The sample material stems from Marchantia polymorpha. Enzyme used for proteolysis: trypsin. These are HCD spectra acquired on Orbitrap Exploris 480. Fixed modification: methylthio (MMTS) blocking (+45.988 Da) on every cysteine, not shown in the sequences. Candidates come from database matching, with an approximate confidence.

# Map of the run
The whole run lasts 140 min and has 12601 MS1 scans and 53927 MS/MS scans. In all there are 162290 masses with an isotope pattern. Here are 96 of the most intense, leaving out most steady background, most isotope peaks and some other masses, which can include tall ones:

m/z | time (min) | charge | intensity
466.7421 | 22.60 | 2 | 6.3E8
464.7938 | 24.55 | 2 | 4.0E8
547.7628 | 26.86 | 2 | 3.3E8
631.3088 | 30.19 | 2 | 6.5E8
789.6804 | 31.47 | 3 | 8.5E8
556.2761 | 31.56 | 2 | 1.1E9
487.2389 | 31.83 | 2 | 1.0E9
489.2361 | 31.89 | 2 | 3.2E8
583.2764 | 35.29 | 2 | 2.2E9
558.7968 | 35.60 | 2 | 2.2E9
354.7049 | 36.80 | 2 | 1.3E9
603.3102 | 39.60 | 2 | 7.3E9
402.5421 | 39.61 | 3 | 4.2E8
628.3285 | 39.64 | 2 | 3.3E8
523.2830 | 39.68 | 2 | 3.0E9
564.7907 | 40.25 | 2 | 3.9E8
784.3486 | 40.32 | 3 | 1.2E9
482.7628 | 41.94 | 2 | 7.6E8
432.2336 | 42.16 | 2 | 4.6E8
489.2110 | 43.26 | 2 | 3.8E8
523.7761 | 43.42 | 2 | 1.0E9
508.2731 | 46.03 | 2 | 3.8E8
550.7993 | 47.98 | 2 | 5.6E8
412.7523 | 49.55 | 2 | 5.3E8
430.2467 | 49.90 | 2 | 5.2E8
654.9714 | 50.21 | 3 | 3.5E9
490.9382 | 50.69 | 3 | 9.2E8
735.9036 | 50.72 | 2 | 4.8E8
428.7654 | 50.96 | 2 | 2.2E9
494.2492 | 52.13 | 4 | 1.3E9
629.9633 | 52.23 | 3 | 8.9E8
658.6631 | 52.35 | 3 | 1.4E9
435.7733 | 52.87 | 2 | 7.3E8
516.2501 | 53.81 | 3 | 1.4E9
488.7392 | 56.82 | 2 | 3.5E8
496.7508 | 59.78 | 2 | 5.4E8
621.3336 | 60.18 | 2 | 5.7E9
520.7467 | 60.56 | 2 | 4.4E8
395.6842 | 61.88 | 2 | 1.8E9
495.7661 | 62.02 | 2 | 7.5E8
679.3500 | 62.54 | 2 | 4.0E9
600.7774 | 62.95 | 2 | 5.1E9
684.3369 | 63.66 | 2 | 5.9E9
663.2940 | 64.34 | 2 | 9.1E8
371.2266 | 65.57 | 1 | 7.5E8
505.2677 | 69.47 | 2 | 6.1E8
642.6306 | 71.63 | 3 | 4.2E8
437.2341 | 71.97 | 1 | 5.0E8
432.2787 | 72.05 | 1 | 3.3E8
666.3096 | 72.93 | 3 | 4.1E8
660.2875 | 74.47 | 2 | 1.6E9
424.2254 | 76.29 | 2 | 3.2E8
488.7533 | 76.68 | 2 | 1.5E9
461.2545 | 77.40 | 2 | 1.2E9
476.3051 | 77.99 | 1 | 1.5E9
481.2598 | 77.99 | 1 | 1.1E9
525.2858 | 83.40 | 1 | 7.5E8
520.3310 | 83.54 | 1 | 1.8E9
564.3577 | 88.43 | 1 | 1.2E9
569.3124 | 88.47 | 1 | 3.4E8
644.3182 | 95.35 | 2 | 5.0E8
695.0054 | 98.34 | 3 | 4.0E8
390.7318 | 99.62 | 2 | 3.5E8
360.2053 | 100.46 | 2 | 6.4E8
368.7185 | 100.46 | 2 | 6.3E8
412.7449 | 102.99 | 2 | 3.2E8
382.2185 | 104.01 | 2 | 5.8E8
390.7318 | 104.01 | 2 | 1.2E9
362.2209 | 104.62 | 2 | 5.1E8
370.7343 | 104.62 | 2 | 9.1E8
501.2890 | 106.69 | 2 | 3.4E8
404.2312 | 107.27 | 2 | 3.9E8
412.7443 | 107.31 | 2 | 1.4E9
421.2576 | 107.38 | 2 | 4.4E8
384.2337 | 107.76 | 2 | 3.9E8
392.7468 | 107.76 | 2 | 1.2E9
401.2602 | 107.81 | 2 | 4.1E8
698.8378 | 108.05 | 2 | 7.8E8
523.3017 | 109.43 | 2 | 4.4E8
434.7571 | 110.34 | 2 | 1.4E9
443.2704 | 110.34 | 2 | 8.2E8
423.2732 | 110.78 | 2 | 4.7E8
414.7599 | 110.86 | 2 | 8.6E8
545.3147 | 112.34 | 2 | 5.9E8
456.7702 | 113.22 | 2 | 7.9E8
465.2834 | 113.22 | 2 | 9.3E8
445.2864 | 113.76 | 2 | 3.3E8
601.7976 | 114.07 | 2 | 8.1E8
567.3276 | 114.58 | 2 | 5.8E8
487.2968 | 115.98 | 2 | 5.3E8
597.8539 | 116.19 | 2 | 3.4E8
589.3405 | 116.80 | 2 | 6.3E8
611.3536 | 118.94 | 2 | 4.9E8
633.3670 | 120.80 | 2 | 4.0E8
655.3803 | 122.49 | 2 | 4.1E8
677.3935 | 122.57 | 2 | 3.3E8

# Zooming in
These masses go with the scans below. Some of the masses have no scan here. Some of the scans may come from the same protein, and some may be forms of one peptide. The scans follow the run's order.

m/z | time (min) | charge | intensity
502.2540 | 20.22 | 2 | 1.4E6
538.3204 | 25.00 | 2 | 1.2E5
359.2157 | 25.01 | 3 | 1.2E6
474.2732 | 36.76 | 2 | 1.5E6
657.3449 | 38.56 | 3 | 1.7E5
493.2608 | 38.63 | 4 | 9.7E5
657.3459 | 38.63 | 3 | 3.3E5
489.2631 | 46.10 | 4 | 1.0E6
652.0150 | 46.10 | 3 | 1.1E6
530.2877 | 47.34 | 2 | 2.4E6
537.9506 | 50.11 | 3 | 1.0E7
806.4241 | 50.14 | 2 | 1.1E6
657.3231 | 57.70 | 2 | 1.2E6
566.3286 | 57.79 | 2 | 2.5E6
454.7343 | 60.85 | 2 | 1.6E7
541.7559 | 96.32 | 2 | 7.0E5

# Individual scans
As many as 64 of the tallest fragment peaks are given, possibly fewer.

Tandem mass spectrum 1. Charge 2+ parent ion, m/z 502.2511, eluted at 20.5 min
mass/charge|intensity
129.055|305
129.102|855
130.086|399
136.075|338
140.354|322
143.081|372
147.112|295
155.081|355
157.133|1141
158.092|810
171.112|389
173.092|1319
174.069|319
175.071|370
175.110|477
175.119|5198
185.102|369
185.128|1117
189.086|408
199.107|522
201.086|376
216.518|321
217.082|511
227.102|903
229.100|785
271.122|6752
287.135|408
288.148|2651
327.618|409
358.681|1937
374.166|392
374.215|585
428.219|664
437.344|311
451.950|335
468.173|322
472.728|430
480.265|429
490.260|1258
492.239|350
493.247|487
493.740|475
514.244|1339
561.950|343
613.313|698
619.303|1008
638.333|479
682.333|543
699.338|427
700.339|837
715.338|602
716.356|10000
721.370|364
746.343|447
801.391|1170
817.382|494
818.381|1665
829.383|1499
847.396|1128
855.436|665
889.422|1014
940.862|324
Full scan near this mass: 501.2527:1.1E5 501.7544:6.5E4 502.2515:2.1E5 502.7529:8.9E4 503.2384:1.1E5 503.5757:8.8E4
ID: MRPEVSER (confidence 99%)
Fragment matches:
- 158.092: y1-17
- 175.119: y1
- 189.086: int. SE-28
- 199.107: int. PE-28
- 217.082: int. SE
- 227.102: int. PE
- 271.122: b2-17
- 287.135: y2-17
- 288.148: b2
- 358.681: y6^2
- 374.166: y3-17
- 428.219: y7-17^2
- 490.260: y4
- 493.247: precursor-18^2
- 493.740: precursor-17^2
- 514.244: b4
- 613.313: b5
- 619.303: y5
- 682.333: b6-18
- 700.339: b6
- 716.356: y6
- 801.391: a7
- 829.383: b7
- 855.436: y7-17

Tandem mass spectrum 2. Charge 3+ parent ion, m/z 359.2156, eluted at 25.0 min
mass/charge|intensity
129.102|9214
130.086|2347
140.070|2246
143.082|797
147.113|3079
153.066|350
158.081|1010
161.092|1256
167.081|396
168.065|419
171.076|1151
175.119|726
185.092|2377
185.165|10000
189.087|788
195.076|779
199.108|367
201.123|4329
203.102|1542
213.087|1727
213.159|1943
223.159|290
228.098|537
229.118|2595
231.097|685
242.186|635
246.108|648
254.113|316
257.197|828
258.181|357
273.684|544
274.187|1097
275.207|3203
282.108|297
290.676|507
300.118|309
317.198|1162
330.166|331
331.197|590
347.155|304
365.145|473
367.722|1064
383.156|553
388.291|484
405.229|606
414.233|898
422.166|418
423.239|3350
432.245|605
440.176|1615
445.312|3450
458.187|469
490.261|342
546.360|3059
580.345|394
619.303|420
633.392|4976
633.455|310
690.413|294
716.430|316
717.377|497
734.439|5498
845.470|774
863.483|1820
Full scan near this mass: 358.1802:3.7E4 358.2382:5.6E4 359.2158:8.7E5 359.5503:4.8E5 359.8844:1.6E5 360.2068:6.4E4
ID: LVETSTGLKK (confidence 99%)
Fragment matches:
- 129.102: y1-18
- 130.086: y1-17
- 147.113: y1
- 161.092: int. TS-28
- 171.076: int. TS-18
- 185.165: a2
- 189.087: int. TS
- 201.123: int. VE-28
- 203.102: int. ET-28
- 213.087: int. ET-18
- 213.159: b2
- 223.159: y4^2
- 228.098: int. STG-18
- 229.118: int. VE
- 231.097: int. ET
- 242.186: int. LK
- 246.108: int. STG
- 257.197: y2-18
- 258.181: y2-17
- 273.684: y5^2
- 275.207: y2
- 317.198: y6^2
- 330.166: int. VET
- 347.155: int. TSTG
- 367.722: y7^2
- 388.291: y3
- 423.239: y8-18^2
- 432.245: y8^2
- 445.312: y4
- 546.360: y5
- 633.392: y6
- 716.430: y7-18
- 734.439: y7
- 845.470: y8-18
- 863.483: y8

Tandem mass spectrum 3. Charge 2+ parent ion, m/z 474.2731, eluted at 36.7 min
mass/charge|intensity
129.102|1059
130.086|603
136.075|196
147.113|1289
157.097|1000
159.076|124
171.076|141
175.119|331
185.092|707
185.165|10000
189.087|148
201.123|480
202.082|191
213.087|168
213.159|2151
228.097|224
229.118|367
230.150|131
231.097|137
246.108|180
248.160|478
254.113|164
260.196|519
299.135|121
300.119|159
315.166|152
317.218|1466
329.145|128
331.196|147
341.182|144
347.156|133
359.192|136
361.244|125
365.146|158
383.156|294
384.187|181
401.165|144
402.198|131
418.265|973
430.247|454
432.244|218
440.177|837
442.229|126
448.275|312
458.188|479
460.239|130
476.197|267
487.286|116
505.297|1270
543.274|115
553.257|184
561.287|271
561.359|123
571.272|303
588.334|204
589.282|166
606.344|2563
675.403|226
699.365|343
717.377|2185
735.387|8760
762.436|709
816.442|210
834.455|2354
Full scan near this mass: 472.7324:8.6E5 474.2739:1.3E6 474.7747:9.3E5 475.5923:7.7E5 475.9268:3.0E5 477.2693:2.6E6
Relative to scan 2, this peptide measures about 128.09 Da lighter. Recurring here: scan 2's b2 and y1. Shifted by that mass: that scan's y3 to 260.196 (y2 here), y4 to 317.218 (y3 here), y5 to 418.265 (y4 here), y6 to 505.297 (y5 here), y7 to 606.344 (y6 here).
ID: LVETSTGLK (confidence 99%)
Fragment matches:
- 129.102: y1-18
- 130.086: y1-17
- 147.113: y1
- 159.076: int. TG
- 171.076: int. TS-18
- 185.165: a2
- 189.087: int. TS
- 201.123: y4-17^2
- 213.087: int. ET-18
- 213.159: b2
- 228.097: int. STG-18
- 229.118: int. VE
- 231.097: int. ET
- 246.108: int. STG
- 260.196: y2
- 317.218: y3
- 347.156: int. TSTG
- 359.192: y7-18^2
- 418.265: y4
- 487.286: y5-18
- 505.297: y5
- 588.334: y6-18
- 606.344: y6
- 717.377: y7-18
- 735.387: y7
- 816.442: y8-18
- 834.455: y8

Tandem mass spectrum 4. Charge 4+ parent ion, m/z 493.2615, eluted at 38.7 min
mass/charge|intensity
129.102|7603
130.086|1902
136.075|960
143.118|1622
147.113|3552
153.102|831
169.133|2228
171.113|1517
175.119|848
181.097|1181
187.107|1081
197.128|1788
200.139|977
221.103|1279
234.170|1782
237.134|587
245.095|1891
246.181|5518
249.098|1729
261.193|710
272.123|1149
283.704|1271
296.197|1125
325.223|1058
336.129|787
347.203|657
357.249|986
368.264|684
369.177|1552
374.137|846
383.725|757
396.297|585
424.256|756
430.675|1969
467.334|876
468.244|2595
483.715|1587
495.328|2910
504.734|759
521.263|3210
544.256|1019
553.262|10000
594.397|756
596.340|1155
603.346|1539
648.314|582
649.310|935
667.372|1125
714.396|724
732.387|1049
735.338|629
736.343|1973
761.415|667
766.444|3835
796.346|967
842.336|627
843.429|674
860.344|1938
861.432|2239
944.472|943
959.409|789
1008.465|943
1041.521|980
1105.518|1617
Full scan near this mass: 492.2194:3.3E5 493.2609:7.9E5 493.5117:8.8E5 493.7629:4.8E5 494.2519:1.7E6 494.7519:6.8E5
ID: VAKPVVGDVPM[+15.9949]EEGGKDVK (confidence 99%)
Fragment matches:
- 129.102: y1-18
- 130.086: y1-17
- 143.118: a2
- 147.113: y1
- 153.102: b2-18
- 169.133: int. PV-28
- 171.113: b2
- 197.128: int. PV
- 200.139: int. AK
- 245.095: int. PM[+15.9949]
- 246.181: y2
- 272.123: int. VGD
- 296.197: int. PVV
- 325.223: int. KPV
- 369.177: y10^3
- 374.137: int. PM[+15.9949]E
- 383.725: b8^2
- 424.256: b9-18^2
- 467.334: a5
- 468.244: int. PVVGD
- 495.328: b5
- 504.734: y9^2
- 521.263: y10-64^2
- 544.256: y10-18^2
- 553.262: y10^2
- 594.397: b6
- 603.346: y6
- 732.387: y7
- 766.444: b8
- 861.432: y8
- 944.472: y9-64
- 1008.465: y9
- 1041.521: y10-64
- 1105.518: y10

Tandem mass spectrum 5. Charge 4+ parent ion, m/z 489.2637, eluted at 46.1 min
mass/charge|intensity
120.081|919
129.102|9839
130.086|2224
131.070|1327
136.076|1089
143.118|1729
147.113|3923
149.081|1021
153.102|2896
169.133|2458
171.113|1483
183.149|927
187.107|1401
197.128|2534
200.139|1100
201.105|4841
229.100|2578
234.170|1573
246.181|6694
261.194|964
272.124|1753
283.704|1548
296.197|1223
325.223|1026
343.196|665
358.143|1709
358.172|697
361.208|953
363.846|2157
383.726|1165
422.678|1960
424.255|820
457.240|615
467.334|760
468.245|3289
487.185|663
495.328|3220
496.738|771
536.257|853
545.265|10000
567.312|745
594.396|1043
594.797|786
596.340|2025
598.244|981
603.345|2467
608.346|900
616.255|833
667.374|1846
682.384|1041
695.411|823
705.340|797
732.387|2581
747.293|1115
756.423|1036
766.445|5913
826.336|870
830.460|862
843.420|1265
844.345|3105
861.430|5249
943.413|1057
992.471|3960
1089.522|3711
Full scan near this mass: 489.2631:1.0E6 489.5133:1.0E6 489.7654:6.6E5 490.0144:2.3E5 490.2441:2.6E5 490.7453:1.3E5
Against scan 4, this peptide measures about 15.99 Da lighter. Recurring here: that scan's b6, b8, b8^2, y1, y2, y6, y7 and y8. Shifted by that mass, divided by the ion's charge: that scan's y9 to 992.471, y9^2 to 496.738, y10 to 1089.522, y10^2 to 545.265, y10^3 to 363.846.
ID: VAKPVVGDVPMEEGGKDVK (confidence 99%)
Fragment matches:
- 129.102: y1-18
- 130.086: y1-17
- 143.118: a2
- 147.113: y1
- 153.102: b2-18
- 169.133: int. PV-28
- 171.113: b2
- 197.128: int. PV
- 200.139: int. AK
- 201.105: int. PM-28
- 229.100: int. PM
- 246.181: y2
- 272.124: int. VGD
- 296.197: int. PVV
- 325.223: int. KPV
- 343.196: y3-18
- 358.143: int. PME
- 358.172: int. GGKD
- 361.208: y3
- 363.846: y10^3
- 383.726: b8^2
- 424.255: b9-18^2
- 467.334: a5
- 468.245: int. PVVGD
- 487.185: int. PMEE
- 495.328: b5
- 496.738: y9^2
- 536.257: y10-18^2
- 545.265: y10^2
- 567.312: int. PVVGDV
- 594.396: b6
- 594.797: y11^2
- 603.345: y6
- 732.387: y7
- 766.445: b8
- 843.420: y8-18
- 861.430: y8
- 992.471: y9
- 1089.522: y10

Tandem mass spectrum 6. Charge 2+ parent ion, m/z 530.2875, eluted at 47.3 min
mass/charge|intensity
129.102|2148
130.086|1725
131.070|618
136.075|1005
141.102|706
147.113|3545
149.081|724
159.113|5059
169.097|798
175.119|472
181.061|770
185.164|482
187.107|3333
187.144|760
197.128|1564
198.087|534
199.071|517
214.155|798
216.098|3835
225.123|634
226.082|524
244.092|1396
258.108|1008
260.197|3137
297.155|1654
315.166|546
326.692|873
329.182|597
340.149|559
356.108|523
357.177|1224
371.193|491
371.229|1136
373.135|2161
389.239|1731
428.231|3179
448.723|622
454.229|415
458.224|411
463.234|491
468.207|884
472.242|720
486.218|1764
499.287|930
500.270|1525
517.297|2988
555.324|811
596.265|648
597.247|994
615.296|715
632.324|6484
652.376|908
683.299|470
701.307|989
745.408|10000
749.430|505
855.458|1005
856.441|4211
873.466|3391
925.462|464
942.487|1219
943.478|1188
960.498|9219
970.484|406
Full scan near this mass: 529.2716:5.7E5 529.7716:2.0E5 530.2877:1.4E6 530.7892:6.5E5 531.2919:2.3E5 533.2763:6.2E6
ID: VSQLDQELK (confidence 99%)
Fragment matches:
- 129.102: y1-18
- 130.086: y1-17
- 147.113: y1
- 159.113: a2
- 169.097: b2-18
- 187.107: b2
- 198.087: int. SQ-18
- 216.098: int. SQ
- 244.092: int. DQ
- 258.108: int. QE
- 260.197: y2
- 297.155: b3-18
- 315.166: b3
- 329.182: int. SQL
- 357.177: int. QLD
- 371.193: int. QEL
- 371.229: y3-18
- 373.135: int. DQE
- 389.239: y3
- 428.231: y7-18^2
- 472.242: y8-17^2
- 486.218: int. LDQE
- 499.287: y4-18
- 500.270: y4-17
- 517.297: y4
- 615.296: y5-17
- 632.324: y5
- 745.408: y6
- 855.458: y7-18
- 856.441: y7-17
- 873.466: y7
- 942.487: y8-18
- 943.478: y8-17
- 960.498: y8

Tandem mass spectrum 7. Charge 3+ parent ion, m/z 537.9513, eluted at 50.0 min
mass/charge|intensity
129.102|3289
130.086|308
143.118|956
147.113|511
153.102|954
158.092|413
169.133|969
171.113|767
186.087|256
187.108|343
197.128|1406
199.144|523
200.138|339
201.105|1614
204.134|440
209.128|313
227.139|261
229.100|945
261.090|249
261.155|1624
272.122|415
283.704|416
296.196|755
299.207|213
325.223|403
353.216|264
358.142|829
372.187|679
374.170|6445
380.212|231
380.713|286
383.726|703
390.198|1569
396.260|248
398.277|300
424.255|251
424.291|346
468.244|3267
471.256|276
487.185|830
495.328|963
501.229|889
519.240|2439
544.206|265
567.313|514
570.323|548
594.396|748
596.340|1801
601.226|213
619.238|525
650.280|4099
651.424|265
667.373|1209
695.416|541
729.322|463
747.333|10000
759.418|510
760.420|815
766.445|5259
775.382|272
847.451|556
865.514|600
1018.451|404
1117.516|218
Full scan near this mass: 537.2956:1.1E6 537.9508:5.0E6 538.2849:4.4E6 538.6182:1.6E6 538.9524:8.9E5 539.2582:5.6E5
Against scan 5, this peptide measures about 342.19 Da lighter. Shared peaks include scan 5's b2, b5, b6, b8, b8^2 and y1. Moved by the same mass: scan 5's y6 to 261.155 (y3 here), y7 to 390.198 (y4 here), y8 to 519.240 (y5 here), y9 to 650.280 (y6 here), y10 to 747.333 (y7 here).
ID: VAKPVVGDVPMEEGGK (confidence 99%)
Fragment matches:
- 129.102: y1-18
- 130.086: y1-17
- 143.118: a2
- 147.113: y1
- 153.102: b2-18
- 169.133: int. PV-28
- 171.113: b2
- 187.108: y2-17
- 197.128: int. PV
- 199.144: int. VV
- 200.138: int. AK
- 201.105: int. PM-28
- 204.134: y2
- 229.100: int. PM
- 261.090: int. ME
- 261.155: y3
- 272.122: int. VGD
- 296.196: int. PVV
- 299.207: b3
- 325.223: int. KPV
- 353.216: int. PVVG
- 358.142: int. PME
- 372.187: y4-18
- 374.170: y7^2
- 383.726: b8^2
- 390.198: y4
- 396.260: b4
- 424.255: b9-18^2
- 424.291: int. KPVV
- 468.244: int. PVVGD
- 487.185: int. PMEE
- 495.328: b5
- 501.229: y5-18
- 519.240: y5
- 544.206: int. PMEEG
- 567.313: int. PVVGDV
- 594.396: b6
- 601.226: int. PMEEGG
- 650.280: y6
- 651.424: b7
- 729.322: y7-18
- 747.333: y7
- 766.445: b8
- 865.514: b9
- 1018.451: y10
- 1117.516: y11

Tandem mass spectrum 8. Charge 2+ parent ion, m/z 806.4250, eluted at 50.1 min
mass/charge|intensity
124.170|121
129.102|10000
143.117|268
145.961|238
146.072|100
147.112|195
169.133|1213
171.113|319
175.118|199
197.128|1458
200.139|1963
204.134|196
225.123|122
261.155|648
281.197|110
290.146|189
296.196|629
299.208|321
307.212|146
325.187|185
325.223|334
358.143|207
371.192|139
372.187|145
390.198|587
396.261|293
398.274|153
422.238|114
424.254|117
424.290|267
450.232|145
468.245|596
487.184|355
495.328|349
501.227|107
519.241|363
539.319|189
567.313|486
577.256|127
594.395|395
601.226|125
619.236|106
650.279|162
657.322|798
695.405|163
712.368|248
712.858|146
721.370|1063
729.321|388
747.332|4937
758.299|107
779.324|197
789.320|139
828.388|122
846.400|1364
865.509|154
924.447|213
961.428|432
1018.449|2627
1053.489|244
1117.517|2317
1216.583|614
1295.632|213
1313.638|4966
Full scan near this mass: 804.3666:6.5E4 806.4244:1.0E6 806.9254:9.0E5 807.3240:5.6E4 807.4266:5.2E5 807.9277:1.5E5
The same neutral mass as scan 7, in a different charge state and at about the same time. The peaks in common include scan 7's y2, y3, y4, y5, y6, y7, y10 and y11.
ID: VAKPVVGDVPMEEGGK (confidence 99%)
Fragment matches:
- 129.102: y1-18
- 143.117: a2
- 147.112: y1
- 169.133: int. PV-28
- 171.113: b2
- 197.128: int. PV
- 200.139: int. AK
- 204.134: y2
- 261.155: y3
- 281.197: b3-18
- 296.196: int. PVV
- 299.208: b3
- 325.223: int. KPV
- 358.143: int. PME
- 371.192: int. VVGD
- 372.187: y4-18
- 390.198: y4
- 396.261: b4
- 424.254: b9-18^2
- 424.290: int. KPVV
- 468.245: int. PVVGD
- 487.184: int. PMEE
- 495.328: b5
- 501.227: y5-18
- 519.241: y5
- 567.313: int. PVVGDV
- 594.395: b6
- 601.226: int. PMEEGG
- 650.279: y6
- 657.322: y13^2
- 712.368: y14-18^2
- 712.858: y14-17^2
- 721.370: y14^2
- 729.321: y7-18
- 747.332: y7
- 828.388: y8-18
- 846.400: y8
- 865.509: b9
- 961.428: y9
- 1018.449: y10
- 1117.517: y11
- 1216.583: y12
- 1295.632: y13-18
- 1313.638: y13

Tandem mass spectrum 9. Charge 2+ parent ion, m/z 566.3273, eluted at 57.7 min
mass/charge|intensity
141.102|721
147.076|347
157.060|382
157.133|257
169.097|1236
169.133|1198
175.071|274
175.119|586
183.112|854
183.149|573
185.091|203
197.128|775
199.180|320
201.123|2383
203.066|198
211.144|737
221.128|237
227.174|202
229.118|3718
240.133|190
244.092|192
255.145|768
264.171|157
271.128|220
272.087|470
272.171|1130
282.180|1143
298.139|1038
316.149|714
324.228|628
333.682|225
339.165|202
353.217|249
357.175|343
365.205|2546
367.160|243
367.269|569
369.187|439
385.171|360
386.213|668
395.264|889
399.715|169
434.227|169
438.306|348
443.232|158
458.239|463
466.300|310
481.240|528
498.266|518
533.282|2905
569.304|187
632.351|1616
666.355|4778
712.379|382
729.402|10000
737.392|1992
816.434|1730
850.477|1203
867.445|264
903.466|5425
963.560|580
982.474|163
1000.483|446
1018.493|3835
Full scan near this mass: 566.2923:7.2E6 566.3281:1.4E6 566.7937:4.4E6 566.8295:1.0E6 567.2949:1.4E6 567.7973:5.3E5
ID: APLLAPAPPER (confidence 95%) or APLLAPAPEPR (confidence 5%)
The order of two neighbouring residues is in doubt.
Fragment matches, taking the likeliest candidate:
- 141.102: a2
- 169.097: b2
- 175.119: y1
- 240.133: int. APA
- 264.171: b3-18
- 282.180: b3
- 324.228: int. PLL
- 333.682: y6^2
- 353.217: int. LAPA
- 367.269: a4
- 395.264: b4
- 438.306: a5
- 466.300: b5
- 481.240: y4-17
- 498.266: y4
- 569.304: y5
- 666.355: y6
- 737.392: y7
- 850.477: y8
- 963.560: y9
Probable second peptide in the scan: IDSSPVFNPR/2 at m/z 566.29, with b2 229.118, y2 272.171, b3 316.149, y3 386.213, y4 533.282, y5 632.351, y6 729.402, y7 816.434, y8 903.466, y9 1018.493

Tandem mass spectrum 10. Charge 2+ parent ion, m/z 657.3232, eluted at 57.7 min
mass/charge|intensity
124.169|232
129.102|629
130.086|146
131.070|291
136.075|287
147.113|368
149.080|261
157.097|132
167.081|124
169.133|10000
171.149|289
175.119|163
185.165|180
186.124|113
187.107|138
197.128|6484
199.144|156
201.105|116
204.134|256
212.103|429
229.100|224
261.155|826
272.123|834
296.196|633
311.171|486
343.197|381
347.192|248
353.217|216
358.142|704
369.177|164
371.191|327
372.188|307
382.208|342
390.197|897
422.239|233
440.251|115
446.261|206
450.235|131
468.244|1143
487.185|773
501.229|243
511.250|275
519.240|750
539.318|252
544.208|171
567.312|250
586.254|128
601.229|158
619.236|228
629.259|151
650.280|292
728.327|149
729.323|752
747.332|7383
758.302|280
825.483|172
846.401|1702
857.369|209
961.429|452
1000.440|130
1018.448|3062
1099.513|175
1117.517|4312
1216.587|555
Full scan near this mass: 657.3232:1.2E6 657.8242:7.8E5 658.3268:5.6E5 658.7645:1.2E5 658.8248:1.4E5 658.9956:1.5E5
Relative to scan 7, the neutral mass is about 298.20 Da lighter. Recurring here: scan 7's y2, y3, y4, y5, y6, y7, y10 and y11. Shifted by that mass: that scan's b5 to 197.128 (b2 here), b6 to 296.196 (b3 here), b7 to 353.217 (b4 here), b8 to 468.244 (b5 here), b9 to 567.312 (b6 here).
ID: PVVGDVPMEEGGK (confidence 99%)
Fragment matches:
- 129.102: y1-18
- 130.086: y1-17
- 147.113: y1
- 157.097: int. VG
- 169.133: a2
- 171.149: int. VV-28
- 186.124: y2-18
- 187.107: y2-17
- 197.128: b2
- 199.144: int. VV
- 201.105: int. PM-28
- 204.134: y2
- 229.100: int. PM
- 261.155: y3
- 272.123: int. VGD
- 296.196: b3
- 353.217: b4
- 358.142: int. PME
- 369.177: int. GDVP
- 371.191: int. VVGD
- 372.188: y4-18
- 390.197: y4
- 440.251: a5
- 450.235: b5-18
- 468.244: b5
- 487.185: int. PMEE
- 501.229: y5-18
- 519.240: y5
- 539.318: a6
- 544.208: int. PMEEG
- 567.312: b6
- 601.229: int. PMEEGG
- 650.280: y6
- 729.323: y7-18
- 747.332: y7
- 846.401: y8
- 961.429: y9
- 1000.440: y10-18
- 1018.448: y10
- 1099.513: y11-18
- 1117.517: y11
- 1216.587: y12

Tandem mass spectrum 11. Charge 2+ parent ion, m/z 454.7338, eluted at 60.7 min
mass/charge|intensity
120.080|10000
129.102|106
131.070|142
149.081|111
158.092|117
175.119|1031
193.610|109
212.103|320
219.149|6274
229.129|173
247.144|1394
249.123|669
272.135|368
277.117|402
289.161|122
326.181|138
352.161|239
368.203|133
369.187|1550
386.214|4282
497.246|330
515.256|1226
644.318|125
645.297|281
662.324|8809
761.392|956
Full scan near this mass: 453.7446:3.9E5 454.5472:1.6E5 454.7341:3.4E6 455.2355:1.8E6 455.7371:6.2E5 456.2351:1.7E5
ID: FVFEPNR (confidence 99%)
Fragment matches:
- 120.080: F immonium
- 158.092: y1-17
- 175.119: y1
- 212.103: int. PN
- 219.149: a2
- 247.144: b2
- 249.123: int. FE-28
- 272.135: y2-17
- 277.117: int. FE
- 289.161: y2
- 368.203: y3-18
- 369.187: y3-17
- 386.214: y3
- 497.246: y4-18
- 515.256: y4
- 644.318: y5-18
- 645.297: y5-17
- 662.324: y5
- 761.392: y6

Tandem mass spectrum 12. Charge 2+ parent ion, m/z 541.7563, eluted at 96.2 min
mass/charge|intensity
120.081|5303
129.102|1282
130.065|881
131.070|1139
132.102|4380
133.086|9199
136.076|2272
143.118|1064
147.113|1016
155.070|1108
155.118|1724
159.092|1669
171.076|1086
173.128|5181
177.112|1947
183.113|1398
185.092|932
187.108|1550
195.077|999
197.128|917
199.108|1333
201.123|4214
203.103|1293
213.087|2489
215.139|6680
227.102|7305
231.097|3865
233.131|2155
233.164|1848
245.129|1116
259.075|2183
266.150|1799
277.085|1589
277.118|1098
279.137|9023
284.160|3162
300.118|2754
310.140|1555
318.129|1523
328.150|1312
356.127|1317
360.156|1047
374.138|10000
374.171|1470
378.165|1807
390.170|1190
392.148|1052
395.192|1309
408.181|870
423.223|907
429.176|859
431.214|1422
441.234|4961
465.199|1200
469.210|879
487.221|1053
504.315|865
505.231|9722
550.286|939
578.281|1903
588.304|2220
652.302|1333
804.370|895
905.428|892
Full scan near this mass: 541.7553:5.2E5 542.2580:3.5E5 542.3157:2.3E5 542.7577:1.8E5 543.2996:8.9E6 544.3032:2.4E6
ID: LSTEFPEM[+15.9949]L (confidence 99%)
Fragment matches:
- 120.081: F immonium
- 132.102: y1
- 173.128: a2
- 183.113: b2-18
- 201.123: b2
- 215.139: y2-64
- 279.137: y2
- 284.160: b3-18
- 300.118: int. STE-18
- 318.129: int. STE
- 356.127: int. PEM[+15.9949]-18
- 360.156: int. TEF-18
- 374.138: int. PEM[+15.9949]
- 374.171: int. EFP
- 378.165: int. TEF
- 390.170: y3-18
- 408.181: y3
- 431.214: b4
- 441.234: y4-64
- 465.199: int. STEF
- 487.221: y4-18
- 505.231: y4
- 550.286: a5
- 578.281: b5
- 588.304: y5-64
- 652.302: y5
- 804.370: b7
- 905.428: y8-64

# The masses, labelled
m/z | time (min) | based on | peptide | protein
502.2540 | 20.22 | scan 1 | MRPEVSER | Nodulin-like domain-containing protein (A0AAF6BN52)
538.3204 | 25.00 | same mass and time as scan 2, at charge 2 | LVETSTGLKK | Major facilitator superfamily (MFS) profile domain-containing protein (A0A176WRP5)
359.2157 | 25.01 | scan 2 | LVETSTGLKK | Major facilitator superfamily (MFS) profile domain-containing protein (A0A176WRP5)
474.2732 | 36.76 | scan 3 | LVETSTGLK | Major facilitator superfamily (MFS) profile domain-containing protein (A0A176WRP5)
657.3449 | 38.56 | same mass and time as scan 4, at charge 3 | VAKPVVGDVPM[+15.9949]EEGGKDVK | aspartate--tRNA ligase (A0AAF6B867)
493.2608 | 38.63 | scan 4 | VAKPVVGDVPM[+15.9949]EEGGKDVK | aspartate--tRNA ligase (A0AAF6B867)
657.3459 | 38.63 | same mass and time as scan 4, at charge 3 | VAKPVVGDVPM[+15.9949]EEGGKDVK | aspartate--tRNA ligase (A0AAF6B867)
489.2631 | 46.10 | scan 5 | VAKPVVGDVPMEEGGKDVK | aspartate--tRNA ligase (A0AAF6B867)
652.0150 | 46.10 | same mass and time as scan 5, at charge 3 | VAKPVVGDVPMEEGGKDVK | aspartate--tRNA ligase (A0AAF6B867)
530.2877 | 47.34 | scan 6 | VSQLDQELK | aspartate--tRNA ligase (A0AAF6B867)
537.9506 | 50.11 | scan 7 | VAKPVVGDVPMEEGGK | aspartate--tRNA ligase (A0AAF6B867)
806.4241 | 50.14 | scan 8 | VAKPVVGDVPMEEGGK | aspartate--tRNA ligase (A0AAF6B867)
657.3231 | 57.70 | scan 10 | PVVGDVPMEEGGK | aspartate--tRNA ligase (A0AAF6B867)
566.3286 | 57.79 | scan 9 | APLLAPAPPER | Nodulin-like domain-containing protein (A0AAF6BN52)
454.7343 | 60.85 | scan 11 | FVFEPNR | UDP-glucose 4,6-dehydratase (A0A176W4M3)
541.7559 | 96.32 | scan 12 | LSTEFPEM[+15.9949]L | UDP-glucose 4,6-dehydratase (A0A176W4M3)

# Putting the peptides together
- Scans 1 and 9: 2 peptides of Nodulin-like domain-containing protein (Mp_6g03460, A0AAF6BN52). These scans cover residues 282-292 and 332-339 of its 630 residues.
- Scans 2 and 3: 2 peptides of Major facilitator superfamily (MFS) profile domain-containing protein (AXG93_1550s1000, A0A176WRP5). These scans cover residues 225-234 of its 661 residues.
- Scans 4, 5, 6, 7, 8 and 10: 4 peptides of aspartate--tRNA ligase (Mp_4g09670, A0AAF6B867). These scans cover residues 6-24 and 86-94 of its 544 residues.
- Scans 11 and 12: 2 peptides of UDP-glucose 4,6-dehydratase (AXG93_4666s1170, A0A176W4M3). These scans cover residues 654-662 and 671-677 of its 683 residues.